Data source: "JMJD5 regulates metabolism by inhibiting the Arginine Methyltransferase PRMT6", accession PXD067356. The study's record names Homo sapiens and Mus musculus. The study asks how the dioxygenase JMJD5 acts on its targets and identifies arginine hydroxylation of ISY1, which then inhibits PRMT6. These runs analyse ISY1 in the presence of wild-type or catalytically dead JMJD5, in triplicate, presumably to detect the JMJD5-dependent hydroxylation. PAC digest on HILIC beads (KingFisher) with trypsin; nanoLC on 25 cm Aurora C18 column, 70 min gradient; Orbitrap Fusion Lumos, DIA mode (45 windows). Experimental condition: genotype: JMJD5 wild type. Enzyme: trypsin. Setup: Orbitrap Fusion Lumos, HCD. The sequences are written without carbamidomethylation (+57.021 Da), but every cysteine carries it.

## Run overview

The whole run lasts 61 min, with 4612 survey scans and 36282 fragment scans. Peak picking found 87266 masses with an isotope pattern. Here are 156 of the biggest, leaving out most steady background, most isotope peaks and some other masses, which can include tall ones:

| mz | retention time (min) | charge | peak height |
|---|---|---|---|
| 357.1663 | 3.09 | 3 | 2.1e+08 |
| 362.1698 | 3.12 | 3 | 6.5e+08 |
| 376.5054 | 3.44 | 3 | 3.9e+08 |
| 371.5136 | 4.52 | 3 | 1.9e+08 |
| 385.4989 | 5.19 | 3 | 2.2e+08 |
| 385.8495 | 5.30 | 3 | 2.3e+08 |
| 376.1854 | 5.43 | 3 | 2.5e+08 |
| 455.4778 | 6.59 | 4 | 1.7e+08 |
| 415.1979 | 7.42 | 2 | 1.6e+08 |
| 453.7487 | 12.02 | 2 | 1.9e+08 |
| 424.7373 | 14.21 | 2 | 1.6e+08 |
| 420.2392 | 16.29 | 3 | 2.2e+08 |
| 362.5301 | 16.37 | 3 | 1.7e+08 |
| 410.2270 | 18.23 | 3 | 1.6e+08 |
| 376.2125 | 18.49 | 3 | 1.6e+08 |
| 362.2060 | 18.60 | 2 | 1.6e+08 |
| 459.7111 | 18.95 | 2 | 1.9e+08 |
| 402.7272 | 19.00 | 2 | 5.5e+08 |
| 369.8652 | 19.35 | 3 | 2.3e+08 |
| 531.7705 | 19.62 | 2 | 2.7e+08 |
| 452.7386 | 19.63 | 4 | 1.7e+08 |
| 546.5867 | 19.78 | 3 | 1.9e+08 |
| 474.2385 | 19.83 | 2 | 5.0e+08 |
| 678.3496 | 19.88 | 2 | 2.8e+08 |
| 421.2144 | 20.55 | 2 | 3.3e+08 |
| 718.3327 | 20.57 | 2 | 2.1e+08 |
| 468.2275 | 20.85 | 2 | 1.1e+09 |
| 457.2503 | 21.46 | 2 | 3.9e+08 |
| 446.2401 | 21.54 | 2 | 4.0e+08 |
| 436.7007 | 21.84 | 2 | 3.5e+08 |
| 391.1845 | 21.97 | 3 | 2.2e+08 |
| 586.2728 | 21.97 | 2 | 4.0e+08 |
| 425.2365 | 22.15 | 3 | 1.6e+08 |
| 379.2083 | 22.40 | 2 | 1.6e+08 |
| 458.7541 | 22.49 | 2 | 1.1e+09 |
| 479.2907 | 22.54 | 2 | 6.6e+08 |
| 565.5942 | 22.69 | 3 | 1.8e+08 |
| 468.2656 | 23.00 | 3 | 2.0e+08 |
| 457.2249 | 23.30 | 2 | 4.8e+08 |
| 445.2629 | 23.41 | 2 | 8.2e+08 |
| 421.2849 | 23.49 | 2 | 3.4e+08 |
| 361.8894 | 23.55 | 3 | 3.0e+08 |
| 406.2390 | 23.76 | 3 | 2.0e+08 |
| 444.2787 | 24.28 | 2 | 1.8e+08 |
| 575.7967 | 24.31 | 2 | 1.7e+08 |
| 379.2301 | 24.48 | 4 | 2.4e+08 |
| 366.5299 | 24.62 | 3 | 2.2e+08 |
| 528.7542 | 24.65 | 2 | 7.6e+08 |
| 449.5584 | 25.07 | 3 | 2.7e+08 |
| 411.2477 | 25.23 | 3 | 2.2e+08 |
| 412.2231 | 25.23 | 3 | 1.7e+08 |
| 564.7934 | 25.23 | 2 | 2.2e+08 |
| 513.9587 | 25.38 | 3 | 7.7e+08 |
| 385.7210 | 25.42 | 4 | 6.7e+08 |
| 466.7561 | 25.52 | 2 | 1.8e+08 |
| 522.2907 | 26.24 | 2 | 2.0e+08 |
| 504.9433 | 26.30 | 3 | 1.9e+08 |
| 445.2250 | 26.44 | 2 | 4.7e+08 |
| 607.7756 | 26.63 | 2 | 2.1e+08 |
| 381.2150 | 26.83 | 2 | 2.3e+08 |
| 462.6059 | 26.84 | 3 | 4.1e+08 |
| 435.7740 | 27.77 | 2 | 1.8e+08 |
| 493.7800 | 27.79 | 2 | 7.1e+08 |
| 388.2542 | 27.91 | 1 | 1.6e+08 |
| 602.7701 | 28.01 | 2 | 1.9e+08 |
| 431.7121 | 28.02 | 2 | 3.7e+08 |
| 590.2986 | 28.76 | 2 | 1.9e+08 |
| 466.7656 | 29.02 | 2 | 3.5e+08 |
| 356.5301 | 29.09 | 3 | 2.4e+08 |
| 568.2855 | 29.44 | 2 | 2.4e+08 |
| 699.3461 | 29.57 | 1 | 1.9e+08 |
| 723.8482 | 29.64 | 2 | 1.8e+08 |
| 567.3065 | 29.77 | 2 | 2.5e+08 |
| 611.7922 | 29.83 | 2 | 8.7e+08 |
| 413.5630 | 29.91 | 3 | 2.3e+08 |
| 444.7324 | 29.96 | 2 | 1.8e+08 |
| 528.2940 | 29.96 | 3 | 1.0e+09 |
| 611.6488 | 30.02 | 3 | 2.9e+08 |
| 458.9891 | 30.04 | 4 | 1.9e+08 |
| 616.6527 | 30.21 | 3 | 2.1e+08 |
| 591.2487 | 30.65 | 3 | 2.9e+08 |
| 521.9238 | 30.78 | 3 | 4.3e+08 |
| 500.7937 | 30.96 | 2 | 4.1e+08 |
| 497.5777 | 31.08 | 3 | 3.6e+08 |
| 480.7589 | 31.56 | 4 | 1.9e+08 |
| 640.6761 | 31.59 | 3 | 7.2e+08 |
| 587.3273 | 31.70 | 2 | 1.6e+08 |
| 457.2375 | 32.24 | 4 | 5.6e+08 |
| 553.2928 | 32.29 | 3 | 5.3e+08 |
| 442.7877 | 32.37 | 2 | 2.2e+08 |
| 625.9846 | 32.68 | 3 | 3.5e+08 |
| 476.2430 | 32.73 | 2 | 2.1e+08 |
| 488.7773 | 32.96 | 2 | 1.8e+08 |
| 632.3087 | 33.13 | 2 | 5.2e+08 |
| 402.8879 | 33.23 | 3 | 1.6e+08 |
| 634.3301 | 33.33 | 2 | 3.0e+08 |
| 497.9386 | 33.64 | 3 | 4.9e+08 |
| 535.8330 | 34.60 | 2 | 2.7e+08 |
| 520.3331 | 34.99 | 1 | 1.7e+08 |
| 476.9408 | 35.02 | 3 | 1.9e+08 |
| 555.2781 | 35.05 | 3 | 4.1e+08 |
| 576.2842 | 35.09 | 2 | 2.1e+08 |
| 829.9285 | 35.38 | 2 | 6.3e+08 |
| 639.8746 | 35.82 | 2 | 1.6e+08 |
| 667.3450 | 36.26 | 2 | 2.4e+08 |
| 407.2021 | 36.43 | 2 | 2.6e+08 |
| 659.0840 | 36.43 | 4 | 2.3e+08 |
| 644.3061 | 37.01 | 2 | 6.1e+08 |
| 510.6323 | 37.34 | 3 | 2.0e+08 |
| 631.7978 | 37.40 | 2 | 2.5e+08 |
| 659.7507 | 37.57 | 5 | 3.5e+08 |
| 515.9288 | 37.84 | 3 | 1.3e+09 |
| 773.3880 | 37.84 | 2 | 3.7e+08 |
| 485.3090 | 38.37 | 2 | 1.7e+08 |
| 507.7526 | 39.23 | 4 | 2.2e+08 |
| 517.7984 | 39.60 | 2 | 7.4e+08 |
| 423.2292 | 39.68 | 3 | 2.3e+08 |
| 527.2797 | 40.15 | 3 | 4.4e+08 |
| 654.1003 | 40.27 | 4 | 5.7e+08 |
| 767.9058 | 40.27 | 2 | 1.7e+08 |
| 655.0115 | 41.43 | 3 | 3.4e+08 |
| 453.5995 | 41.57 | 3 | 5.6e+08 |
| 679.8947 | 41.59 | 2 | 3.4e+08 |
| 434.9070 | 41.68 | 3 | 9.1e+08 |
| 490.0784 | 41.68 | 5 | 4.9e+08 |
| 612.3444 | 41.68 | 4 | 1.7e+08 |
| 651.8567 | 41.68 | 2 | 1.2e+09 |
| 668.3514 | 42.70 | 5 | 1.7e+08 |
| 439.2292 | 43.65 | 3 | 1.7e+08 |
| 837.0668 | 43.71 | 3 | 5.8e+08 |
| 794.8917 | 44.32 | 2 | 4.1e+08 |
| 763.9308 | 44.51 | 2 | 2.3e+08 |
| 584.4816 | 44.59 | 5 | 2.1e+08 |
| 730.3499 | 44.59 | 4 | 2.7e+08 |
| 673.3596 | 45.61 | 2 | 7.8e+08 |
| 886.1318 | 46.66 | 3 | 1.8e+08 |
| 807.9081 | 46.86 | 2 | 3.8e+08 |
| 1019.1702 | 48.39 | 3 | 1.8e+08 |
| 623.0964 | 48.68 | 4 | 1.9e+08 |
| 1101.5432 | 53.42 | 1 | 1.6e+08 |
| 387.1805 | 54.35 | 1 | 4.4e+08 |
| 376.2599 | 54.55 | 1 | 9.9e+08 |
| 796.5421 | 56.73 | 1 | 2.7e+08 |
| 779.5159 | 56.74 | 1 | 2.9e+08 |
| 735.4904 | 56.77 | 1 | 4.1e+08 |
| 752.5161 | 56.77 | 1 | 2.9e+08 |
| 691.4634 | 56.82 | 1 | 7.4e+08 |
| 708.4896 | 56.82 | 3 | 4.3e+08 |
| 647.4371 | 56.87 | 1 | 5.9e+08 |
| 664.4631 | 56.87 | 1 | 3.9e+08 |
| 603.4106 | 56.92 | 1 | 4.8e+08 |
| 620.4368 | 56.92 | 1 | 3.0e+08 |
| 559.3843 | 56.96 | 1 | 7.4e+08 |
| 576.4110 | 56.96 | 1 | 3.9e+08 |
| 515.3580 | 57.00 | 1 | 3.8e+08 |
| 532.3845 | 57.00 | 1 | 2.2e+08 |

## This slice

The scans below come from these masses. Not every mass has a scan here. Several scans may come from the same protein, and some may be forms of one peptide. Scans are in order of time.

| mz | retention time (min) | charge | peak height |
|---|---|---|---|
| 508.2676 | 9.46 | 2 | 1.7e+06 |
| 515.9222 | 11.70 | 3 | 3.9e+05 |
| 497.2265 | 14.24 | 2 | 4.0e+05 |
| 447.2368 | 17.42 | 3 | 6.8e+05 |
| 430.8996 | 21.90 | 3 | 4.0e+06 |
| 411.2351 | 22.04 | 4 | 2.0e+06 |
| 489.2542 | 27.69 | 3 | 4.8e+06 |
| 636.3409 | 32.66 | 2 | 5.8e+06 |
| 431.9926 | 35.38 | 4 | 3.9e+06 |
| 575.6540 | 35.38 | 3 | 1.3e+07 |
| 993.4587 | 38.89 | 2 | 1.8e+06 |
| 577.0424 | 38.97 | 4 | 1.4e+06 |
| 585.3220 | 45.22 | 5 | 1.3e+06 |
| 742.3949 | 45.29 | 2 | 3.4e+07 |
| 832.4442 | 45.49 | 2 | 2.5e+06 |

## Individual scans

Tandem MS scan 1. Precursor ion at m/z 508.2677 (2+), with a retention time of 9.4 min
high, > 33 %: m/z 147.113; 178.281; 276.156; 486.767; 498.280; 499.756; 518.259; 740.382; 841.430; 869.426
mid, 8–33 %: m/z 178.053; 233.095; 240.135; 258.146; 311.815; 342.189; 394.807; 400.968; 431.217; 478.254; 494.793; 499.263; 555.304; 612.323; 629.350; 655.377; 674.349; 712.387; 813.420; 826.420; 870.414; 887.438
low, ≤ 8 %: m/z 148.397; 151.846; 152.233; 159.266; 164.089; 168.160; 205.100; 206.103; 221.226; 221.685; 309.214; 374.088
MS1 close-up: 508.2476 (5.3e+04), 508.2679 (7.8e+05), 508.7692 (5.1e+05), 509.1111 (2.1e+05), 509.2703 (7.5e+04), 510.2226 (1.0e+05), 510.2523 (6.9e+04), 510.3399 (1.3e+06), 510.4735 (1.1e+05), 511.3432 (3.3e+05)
Best match: (carb)-AARGVGGQEK
Confidence: very likely, 85%
Other contenders: another sequence or form - long shot, 15%
Explained peaks: 147.113 -> y1, 258.146 -> y2-18, 276.156 -> y2, 342.189 -> b3, 498.280 -> b5, 499.263 -> p-18^2, 499.756 -> p-17^2, 518.259 -> y5, 555.304 -> b6, 612.323 -> b7, 674.349 -> y7, 712.387 -> a8, 740.382 -> b8, 813.420 -> y8-17, 841.430 -> a9, 869.426 -> b9

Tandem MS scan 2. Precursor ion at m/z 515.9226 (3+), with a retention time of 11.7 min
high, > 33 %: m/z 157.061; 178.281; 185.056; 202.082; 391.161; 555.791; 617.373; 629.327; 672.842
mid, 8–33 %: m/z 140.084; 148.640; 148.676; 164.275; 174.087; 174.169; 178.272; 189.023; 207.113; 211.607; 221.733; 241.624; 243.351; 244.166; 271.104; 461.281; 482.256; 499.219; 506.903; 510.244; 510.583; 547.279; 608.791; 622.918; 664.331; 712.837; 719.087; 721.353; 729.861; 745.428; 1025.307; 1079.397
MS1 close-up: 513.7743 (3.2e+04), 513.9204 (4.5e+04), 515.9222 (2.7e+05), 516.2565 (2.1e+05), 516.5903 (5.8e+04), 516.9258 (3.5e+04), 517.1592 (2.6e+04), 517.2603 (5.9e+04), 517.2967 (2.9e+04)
Best match: SNSFNNHQGVRTGK
Confidence: near certain, 99%
Other contenders: none in contention
Explained peaks: 174.087 -> a2, 185.056 -> b2-17, 202.082 -> b2, 271.104 -> b3-18, 461.281 -> y4, 510.244 -> p-17^3, 510.583 -> p-17^3 iso1, 547.279 -> y10-17^2, 555.791 -> y10^2, 617.373 -> y6, 629.327 -> y11^2, 664.331 -> y12-17^2, 672.842 -> y12^2, 721.353 -> y13-17^2, 729.861 -> y13^2, 745.428 -> y7

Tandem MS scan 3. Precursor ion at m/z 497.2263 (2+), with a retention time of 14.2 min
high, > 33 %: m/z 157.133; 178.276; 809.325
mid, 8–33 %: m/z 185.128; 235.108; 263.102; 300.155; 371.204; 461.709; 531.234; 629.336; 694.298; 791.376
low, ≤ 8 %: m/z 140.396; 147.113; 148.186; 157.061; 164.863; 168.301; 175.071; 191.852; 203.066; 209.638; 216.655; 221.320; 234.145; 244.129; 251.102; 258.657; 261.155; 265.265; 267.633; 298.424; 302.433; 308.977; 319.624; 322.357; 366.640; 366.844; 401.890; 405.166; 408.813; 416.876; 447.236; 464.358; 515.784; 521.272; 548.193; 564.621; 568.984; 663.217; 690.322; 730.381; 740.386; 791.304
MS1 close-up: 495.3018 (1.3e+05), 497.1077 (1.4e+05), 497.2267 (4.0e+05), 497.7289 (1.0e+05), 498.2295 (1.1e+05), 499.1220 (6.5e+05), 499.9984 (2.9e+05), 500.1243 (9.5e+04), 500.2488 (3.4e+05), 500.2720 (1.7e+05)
Best match: ALDYCHSK
Confidence: near certain, 99%
Other contenders: none in contention
Explained peaks: 147.113 -> y1, 157.133 -> a2, 185.128 -> b2, 234.145 -> y2, 300.155 -> b3, 371.204 -> y3, 405.166 -> y6^2, 461.709 -> y7^2, 531.234 -> y4, 548.193 -> internal YCHS, 694.298 -> y5, 809.325 -> y6

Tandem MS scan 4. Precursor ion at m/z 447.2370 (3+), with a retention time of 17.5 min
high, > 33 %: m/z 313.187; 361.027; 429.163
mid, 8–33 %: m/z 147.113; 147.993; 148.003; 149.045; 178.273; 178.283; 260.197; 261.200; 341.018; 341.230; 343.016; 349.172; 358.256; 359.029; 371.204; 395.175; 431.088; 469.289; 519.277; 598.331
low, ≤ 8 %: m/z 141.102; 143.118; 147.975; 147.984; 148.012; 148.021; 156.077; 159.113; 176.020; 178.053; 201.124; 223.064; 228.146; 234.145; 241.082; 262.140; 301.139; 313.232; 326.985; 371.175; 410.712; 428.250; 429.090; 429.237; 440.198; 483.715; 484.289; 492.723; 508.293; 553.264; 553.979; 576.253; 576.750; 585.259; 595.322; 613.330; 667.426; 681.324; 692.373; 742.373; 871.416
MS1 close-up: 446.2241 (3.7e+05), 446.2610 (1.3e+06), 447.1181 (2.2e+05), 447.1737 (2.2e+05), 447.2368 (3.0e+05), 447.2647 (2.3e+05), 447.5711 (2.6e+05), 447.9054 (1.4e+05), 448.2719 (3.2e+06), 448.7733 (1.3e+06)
Best match: RALQEEELHSK
Confidence: near certain, 99%
Other contenders: none in contention
Explained peaks: 147.113 -> y1, 228.146 -> b2, 234.145 -> y2, 313.232 -> a3, 341.230 -> b3, 371.204 -> y3, 469.289 -> b4, 484.289 -> y4, 595.322 -> y5-18, 598.331 -> b5, 613.330 -> y5, 742.373 -> y6, 871.416 -> y7
Further peaks fit a co-eluting peptide: QMRHQSESQGVGLSDK (4+, m/z 447.47): 262.140 -> y2, 349.172 -> y3, 519.277 -> y5, 553.264 -> b4, 681.324 -> b5

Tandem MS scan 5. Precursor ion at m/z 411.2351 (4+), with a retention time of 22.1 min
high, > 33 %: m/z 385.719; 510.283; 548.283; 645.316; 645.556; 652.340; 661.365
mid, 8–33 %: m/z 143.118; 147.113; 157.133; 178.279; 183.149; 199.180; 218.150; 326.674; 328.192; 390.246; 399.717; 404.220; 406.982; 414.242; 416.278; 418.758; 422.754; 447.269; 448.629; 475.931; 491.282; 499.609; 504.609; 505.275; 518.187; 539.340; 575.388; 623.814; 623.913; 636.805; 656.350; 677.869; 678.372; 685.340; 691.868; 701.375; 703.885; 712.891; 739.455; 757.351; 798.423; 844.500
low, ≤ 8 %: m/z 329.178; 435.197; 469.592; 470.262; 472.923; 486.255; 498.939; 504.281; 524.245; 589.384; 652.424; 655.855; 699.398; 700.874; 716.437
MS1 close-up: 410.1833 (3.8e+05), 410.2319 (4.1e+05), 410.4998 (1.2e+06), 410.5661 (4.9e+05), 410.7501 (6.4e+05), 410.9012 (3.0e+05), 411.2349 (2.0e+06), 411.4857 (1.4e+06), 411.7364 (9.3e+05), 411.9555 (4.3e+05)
Best match: LLRYDHQQRLTAK
Confidence: near certain, 99%
Other contenders: none in contention
Explained peaks: 147.113 -> y1, 199.180 -> a2, 218.150 -> y2, 399.717 -> b6^2, 404.220 -> b9^3, 406.982 -> p-17^4, 414.242 -> y7-17^2, 422.754 -> y7^2, 435.197 -> internal RYD, 491.282 -> y8^2, 510.283 -> y12^3, 548.283 -> internal LRYD, 661.365 -> b5, 703.885 -> b11-18^2, 712.891 -> b11^2, 716.437 -> y6, 798.423 -> b6, 844.500 -> y7

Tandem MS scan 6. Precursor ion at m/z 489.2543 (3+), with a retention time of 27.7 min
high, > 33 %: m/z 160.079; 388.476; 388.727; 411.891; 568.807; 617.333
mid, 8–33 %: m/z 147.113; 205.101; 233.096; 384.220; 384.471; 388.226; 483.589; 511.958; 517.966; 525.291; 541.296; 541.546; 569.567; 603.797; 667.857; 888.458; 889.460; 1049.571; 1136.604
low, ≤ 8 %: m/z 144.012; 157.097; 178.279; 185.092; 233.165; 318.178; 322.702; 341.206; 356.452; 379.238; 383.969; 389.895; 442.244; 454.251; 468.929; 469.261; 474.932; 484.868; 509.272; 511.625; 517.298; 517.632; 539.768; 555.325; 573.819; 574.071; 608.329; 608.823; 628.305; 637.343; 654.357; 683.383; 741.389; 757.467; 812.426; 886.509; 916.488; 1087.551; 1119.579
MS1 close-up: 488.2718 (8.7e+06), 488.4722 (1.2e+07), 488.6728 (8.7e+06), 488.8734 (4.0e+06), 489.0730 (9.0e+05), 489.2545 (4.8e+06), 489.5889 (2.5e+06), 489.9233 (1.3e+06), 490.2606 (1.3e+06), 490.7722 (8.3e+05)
Best match: MTPSYEIRAVGNK
Confidence: near certain, 99%
Other contenders: none in contention
Explained peaks: 147.113 -> y1, 205.101 -> a2, 233.096 -> b2, 318.178 -> y3, 379.238 -> y7^2, 411.891 -> y11^3, 525.291 -> y9^2, 568.807 -> y10^2, 608.329 -> y11-18^2, 608.823 -> y11-17^2, 617.333 -> y11^2, 667.857 -> y12^2, 757.467 -> y7, 886.509 -> y8, 1049.571 -> y9, 1119.579 -> y10-17, 1136.604 -> y10

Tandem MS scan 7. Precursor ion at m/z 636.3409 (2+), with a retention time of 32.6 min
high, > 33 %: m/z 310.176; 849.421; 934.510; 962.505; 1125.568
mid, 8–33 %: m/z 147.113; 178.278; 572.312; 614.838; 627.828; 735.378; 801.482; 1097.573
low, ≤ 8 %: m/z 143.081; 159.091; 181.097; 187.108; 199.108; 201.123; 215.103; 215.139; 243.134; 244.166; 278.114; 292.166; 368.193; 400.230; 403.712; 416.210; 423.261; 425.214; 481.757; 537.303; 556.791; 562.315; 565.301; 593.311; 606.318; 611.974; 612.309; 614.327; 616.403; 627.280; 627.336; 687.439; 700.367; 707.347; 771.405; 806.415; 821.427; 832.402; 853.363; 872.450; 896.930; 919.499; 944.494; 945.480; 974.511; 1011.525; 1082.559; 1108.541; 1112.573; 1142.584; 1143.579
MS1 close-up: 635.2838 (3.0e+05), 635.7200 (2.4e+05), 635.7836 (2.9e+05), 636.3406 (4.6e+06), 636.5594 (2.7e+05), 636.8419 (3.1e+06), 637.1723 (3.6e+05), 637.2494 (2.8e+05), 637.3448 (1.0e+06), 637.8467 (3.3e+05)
Best match: (carb)-VTRTAYNLYK
Confidence: likely, 80%
Other contenders: another sequence or form - long shot, 20%
Explained peaks: 143.081 -> b1, 147.113 -> y1, 278.114 -> internal YN, 292.166 -> y2-18, 310.176 -> y2, 368.193 -> b6^2, 400.230 -> b3, 416.210 -> b7-18^2, 423.261 -> y3, 425.214 -> b7^2, 481.757 -> b8^2, 537.303 -> y4, 556.791 -> y9-17^2, 565.301 -> y9^2, 572.312 -> b5, 627.336 -> p-18^2, 627.828 -> p-17^2, 700.367 -> y5, 735.378 -> b6, 771.405 -> y6, 821.427 -> a7, 832.402 -> b7-17, 849.421 -> b7, 872.450 -> y7, 934.510 -> a8, 944.494 -> b8-18, 945.480 -> b8-17, 962.505 -> b8, 1011.525 -> y8-17, 1097.573 -> a9, 1108.541 -> b9-17, 1112.573 -> y9-17, 1125.568 -> b9

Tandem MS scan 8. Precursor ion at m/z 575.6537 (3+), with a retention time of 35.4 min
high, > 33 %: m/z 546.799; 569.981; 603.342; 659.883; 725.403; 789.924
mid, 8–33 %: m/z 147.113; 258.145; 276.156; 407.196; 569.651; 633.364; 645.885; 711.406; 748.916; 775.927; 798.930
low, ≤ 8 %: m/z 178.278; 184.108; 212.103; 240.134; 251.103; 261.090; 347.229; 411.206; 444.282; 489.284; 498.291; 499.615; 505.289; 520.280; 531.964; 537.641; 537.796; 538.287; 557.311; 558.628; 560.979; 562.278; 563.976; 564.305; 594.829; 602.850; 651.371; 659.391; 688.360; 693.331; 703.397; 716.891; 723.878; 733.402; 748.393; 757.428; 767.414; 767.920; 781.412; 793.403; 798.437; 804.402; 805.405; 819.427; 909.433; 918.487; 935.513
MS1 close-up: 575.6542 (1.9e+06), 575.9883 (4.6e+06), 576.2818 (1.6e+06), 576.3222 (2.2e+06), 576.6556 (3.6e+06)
Best match: NPPARRTLADIIMEK
Confidence: near certain, 99%
Other contenders: none in contention
Explained peaks: 147.113 -> y1, 184.108 -> a2, 212.103 -> b2, 258.145 -> y2-18, 261.090 -> internal ME, 276.156 -> y2, 407.196 -> y3, 489.284 -> b9^2, 505.289 -> y13^3, 520.280 -> y4, 537.641 -> y14^3, 537.796 -> b10-18^2, 538.287 -> b10-17^2, 546.799 -> b10^2, 569.651 -> p-18^3, 569.981 -> p-17^3, 594.829 -> b11-17^2, 603.342 -> b11^2, 633.364 -> y5, 651.371 -> b12-17^2, 659.883 -> b12^2, 716.891 -> b13-17^2, 725.403 -> b13^2, 748.393 -> y6, 748.916 -> y13-17^2, 757.428 -> y13^2, 781.412 -> b14-17^2, 789.924 -> b14^2, 819.427 -> y7

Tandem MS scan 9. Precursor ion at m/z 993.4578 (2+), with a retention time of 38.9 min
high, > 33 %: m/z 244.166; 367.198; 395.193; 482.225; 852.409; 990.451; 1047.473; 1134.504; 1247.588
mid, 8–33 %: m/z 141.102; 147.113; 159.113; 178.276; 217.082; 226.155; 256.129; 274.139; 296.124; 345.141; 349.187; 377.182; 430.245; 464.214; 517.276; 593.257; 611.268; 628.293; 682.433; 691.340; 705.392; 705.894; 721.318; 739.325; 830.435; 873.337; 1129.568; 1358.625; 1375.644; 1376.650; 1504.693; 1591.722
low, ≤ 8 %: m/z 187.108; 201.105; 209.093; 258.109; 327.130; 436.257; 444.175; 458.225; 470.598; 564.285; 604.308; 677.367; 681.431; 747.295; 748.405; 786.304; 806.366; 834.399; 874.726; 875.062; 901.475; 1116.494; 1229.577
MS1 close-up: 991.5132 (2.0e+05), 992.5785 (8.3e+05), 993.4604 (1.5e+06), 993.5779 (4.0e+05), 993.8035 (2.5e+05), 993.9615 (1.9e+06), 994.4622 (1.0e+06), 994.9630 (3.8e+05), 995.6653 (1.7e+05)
Best match: (pyro)-QPSVSEQLSGPSDSSSWPK
Confidence: near certain, 99%
Other contenders: none in contention
Explained peaks: 147.113 -> y1, 159.113 -> internal SV-28, 187.108 -> internal SV, 209.093 -> b2, 217.082 -> internal SE, 226.155 -> y2-18, 244.166 -> y2, 256.129 -> internal SVS-18, 258.109 -> internal EQ, 274.139 -> internal SVS, 296.124 -> b3, 327.130 -> internal SEQ-18, 345.141 -> internal SEQ, 367.198 -> a4, 377.182 -> b4-18, 395.193 -> b4, 430.245 -> y3, 458.225 -> internal SEQL, 464.214 -> b5-18, 482.225 -> b5, 517.276 -> y4, 593.257 -> b6-18, 604.308 -> y5, 611.268 -> b6, 628.293 -> internal PSVSEQ, 691.340 -> y6, 721.318 -> b7-18, 739.325 -> b7, 806.366 -> y7, 834.399 -> b8-18, 852.409 -> b8, 990.451 -> y9, 1047.473 -> y10, 1116.494 -> y11-18, 1134.504 -> y11, 1229.577 -> y12-18, 1247.588 -> y12, 1358.625 -> y13-17, 1375.644 -> y13, 1376.650 -> y13 iso1, 1504.693 -> y14, 1591.722 -> y15

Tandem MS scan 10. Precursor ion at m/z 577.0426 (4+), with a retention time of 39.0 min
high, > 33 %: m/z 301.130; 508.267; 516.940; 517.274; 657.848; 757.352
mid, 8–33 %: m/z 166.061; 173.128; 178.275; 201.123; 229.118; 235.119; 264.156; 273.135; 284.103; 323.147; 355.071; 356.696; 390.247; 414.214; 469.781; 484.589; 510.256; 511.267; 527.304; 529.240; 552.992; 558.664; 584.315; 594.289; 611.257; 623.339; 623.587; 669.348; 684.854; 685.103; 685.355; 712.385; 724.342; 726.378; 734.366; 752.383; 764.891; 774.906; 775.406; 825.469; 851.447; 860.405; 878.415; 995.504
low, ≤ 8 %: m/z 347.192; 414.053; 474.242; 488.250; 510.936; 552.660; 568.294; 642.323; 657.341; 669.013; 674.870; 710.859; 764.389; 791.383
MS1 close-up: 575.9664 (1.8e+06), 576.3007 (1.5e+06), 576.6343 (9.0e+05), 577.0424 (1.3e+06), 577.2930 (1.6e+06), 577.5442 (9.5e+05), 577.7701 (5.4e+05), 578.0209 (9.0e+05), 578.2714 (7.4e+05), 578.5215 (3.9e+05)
Best match: YHIDLDPHFNDILGQHSRK
Confidence: near certain, 99%
Other contenders: none in contention
Explained peaks: 201.123 -> internal ID-28, 229.118 -> internal ID, 235.119 -> internal PH, 264.156 -> y4^2, 273.135 -> a2, 301.130 -> b2, 323.147 -> internal GQH, 356.696 -> y6^2, 390.247 -> y3, 414.214 -> b3, 469.781 -> y8^2, 484.589 -> y12^3, 516.940 -> y13^3, 517.274 -> y13^3 iso1, 527.304 -> y4, 529.240 -> b4, 584.315 -> y10^2, 611.257 -> internal PHFND, 642.323 -> b5, 657.848 -> y11^2, 669.013 -> y17^3, 669.348 -> y17^3 iso1, 712.385 -> y6, 724.342 -> internal PHFNDI, 726.378 -> y12^2, 757.352 -> b6, 774.906 -> y13^2, 775.406 -> y13^2 iso1, 825.469 -> y7
Further peaks fit a co-eluting peptide: RFGFPEGSVELYAEK (3+, m/z 576.96): 347.192 -> y3, 508.267 -> b4, 510.256 -> y4, 623.339 -> y5, 734.366 -> b6, 752.383 -> y6, 791.383 -> b7, 851.447 -> y7, 878.415 -> b8, 995.504 -> y9

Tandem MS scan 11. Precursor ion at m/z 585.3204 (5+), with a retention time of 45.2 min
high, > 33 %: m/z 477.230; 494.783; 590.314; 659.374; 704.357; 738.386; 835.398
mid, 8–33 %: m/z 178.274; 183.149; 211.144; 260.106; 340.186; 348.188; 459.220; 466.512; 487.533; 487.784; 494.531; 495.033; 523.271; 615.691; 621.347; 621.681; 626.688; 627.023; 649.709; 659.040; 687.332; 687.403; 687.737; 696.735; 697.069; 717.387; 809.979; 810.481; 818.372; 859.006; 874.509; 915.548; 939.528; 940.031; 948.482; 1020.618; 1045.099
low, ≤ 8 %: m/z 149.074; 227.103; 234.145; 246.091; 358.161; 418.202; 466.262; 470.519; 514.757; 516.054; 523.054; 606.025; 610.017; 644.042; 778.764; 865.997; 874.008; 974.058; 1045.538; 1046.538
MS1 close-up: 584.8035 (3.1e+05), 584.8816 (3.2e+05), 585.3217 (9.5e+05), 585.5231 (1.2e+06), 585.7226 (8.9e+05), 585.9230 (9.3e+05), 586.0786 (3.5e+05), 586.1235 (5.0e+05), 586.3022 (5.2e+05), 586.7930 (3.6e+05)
Best match: MQDELLKPISRKVPELPLMNLENSK
Confidence: very likely, 90%
Other contenders: none in contention
Explained peaks: 183.149 -> internal PI-28, 211.144 -> internal PI, 227.103 -> internal PE, 234.145 -> y2, 246.091 -> internal MN, 260.106 -> b2, 340.186 -> internal PEL, 348.188 -> y3, 358.161 -> internal DEL, 418.202 -> y7^2, 459.220 -> y4-18, 477.230 -> y4, 514.757 -> y9-17^2, 523.271 -> y9^2, 590.314 -> y5, 626.688 -> b16^3, 627.023 -> b16^3 iso1, 659.040 -> b17^3, 659.374 -> b17^3 iso1, 687.332 -> y6-17, 696.735 -> b18^3, 697.069 -> b18^3 iso1, 704.357 -> y6, 818.372 -> y7-17, 835.398 -> y7, 939.528 -> b16^2, 940.031 -> b16^2 iso1, 948.482 -> y8, 1045.538 -> y9, 1046.538 -> y9 iso1

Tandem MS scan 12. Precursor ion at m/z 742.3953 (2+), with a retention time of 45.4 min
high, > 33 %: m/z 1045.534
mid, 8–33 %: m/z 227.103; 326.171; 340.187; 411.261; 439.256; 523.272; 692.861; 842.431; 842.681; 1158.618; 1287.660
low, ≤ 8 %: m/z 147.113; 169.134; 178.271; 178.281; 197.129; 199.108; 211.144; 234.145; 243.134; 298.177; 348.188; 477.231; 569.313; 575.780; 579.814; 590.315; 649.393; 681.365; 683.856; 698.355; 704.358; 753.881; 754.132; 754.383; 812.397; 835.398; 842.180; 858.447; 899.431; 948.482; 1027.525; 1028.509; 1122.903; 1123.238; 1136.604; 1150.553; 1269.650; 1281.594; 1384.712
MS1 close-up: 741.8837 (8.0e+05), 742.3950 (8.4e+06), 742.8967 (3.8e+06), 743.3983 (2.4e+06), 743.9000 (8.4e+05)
Relative to scan 11, this peptide measures about 1438.79 Da lighter. The peaks in common include that scan's y3, y4, y5, y6, y7, y8, y9 and y9^2.
Best match: VPELPLMNLENSK
Confidence: near certain, 99%
Other contenders: none in contention
Explained peaks: 147.113 -> y1, 169.134 -> a2, 197.129 -> b2, 199.108 -> internal PE-28, 211.144 -> internal LP, 227.103 -> internal PE, 234.145 -> y2, 243.134 -> internal EL, 298.177 -> a3, 326.171 -> b3, 340.187 -> internal PEL, 348.188 -> y3, 411.261 -> a4, 439.256 -> b4, 477.231 -> y4, 523.272 -> y9^2, 569.313 -> internal PLMNL, 579.814 -> y10^2, 590.315 -> y5, 649.393 -> b6, 681.365 -> internal PELPLM, 683.856 -> y12-18^2, 692.861 -> y12^2, 698.355 -> internal PLMNLE, 704.358 -> y6, 835.398 -> y7, 948.482 -> y8, 1027.525 -> y9-18, 1028.509 -> y9-17, 1045.534 -> y9, 1136.604 -> b10, 1158.618 -> y10, 1269.650 -> y11-18, 1287.660 -> y11, 1384.712 -> y12

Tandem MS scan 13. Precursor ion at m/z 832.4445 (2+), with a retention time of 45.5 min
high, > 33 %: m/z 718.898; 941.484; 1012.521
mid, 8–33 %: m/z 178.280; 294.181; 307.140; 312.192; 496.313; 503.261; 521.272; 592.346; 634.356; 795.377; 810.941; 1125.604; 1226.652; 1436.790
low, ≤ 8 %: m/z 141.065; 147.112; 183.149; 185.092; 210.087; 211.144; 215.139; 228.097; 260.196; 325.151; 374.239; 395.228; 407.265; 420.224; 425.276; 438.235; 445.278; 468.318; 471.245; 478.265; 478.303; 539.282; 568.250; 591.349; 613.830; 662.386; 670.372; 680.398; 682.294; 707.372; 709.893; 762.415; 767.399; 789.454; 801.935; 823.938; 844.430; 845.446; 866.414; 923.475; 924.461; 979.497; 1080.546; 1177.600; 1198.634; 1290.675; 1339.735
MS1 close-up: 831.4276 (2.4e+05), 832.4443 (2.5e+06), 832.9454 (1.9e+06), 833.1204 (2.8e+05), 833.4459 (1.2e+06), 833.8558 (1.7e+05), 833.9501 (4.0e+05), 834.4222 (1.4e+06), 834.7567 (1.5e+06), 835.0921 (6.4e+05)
Best match: unknown

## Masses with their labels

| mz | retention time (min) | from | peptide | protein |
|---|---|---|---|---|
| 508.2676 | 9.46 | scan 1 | (carb)-AARGVGGQEK | BYSL |
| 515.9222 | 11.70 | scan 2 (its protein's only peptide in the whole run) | SNSFNNHQGVRTGK | ZNF776 (rests on one peptide) |
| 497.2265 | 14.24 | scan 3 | ALDYCHSK | CSNK2A2 |
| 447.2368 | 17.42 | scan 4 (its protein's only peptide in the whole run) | RALQEEELHSK | CEP128 (rests on one peptide) |
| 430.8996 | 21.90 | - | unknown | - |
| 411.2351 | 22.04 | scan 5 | LLRYDHQQRLTAK | CSNK2A2 |
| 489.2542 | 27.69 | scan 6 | MTPSYEIRAVGNK | DHX9 |
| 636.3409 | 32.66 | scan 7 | (carb)-VTRTAYNLYK (uncertain) | ICE2, if the peptide is right |
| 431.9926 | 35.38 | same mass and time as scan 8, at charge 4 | NPPARRTLADIIMEK | BYSL |
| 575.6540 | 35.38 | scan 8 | NPPARRTLADIIMEK | BYSL |
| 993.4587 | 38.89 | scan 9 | (pyro)-QPSVSEQLSGPSDSSSWPK | ICE2 |
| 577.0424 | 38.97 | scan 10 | YHIDLDPHFNDILGQHSRK | CSNK2A2 |
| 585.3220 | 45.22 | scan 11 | MQDELLKPISRKVPELPLMNLENSK | ICE2 |
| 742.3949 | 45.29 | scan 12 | VPELPLMNLENSK | ICE2 |
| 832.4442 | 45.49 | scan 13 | unknown | - |

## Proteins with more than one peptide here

- Scans 1 and 8: 2 peptides of Bystin (BYSL, Q13895). These scans cover residues 6-15 and 140-154 of its 437 residues.
- Scans 3, 5 and 10: 3 peptides of Casein kinase II subunit alpha' (CSNK2A2, P19784). These scans cover residues 144-151, 262-280 and 305-317 of its 350 residues.
- Scans 9, 11 and 12: 3 peptides of Little elongation complex subunit 2 (ICE2, Q659A1). These scans cover residues 651-694 of its 982 residues. Scan 7 may belong here too.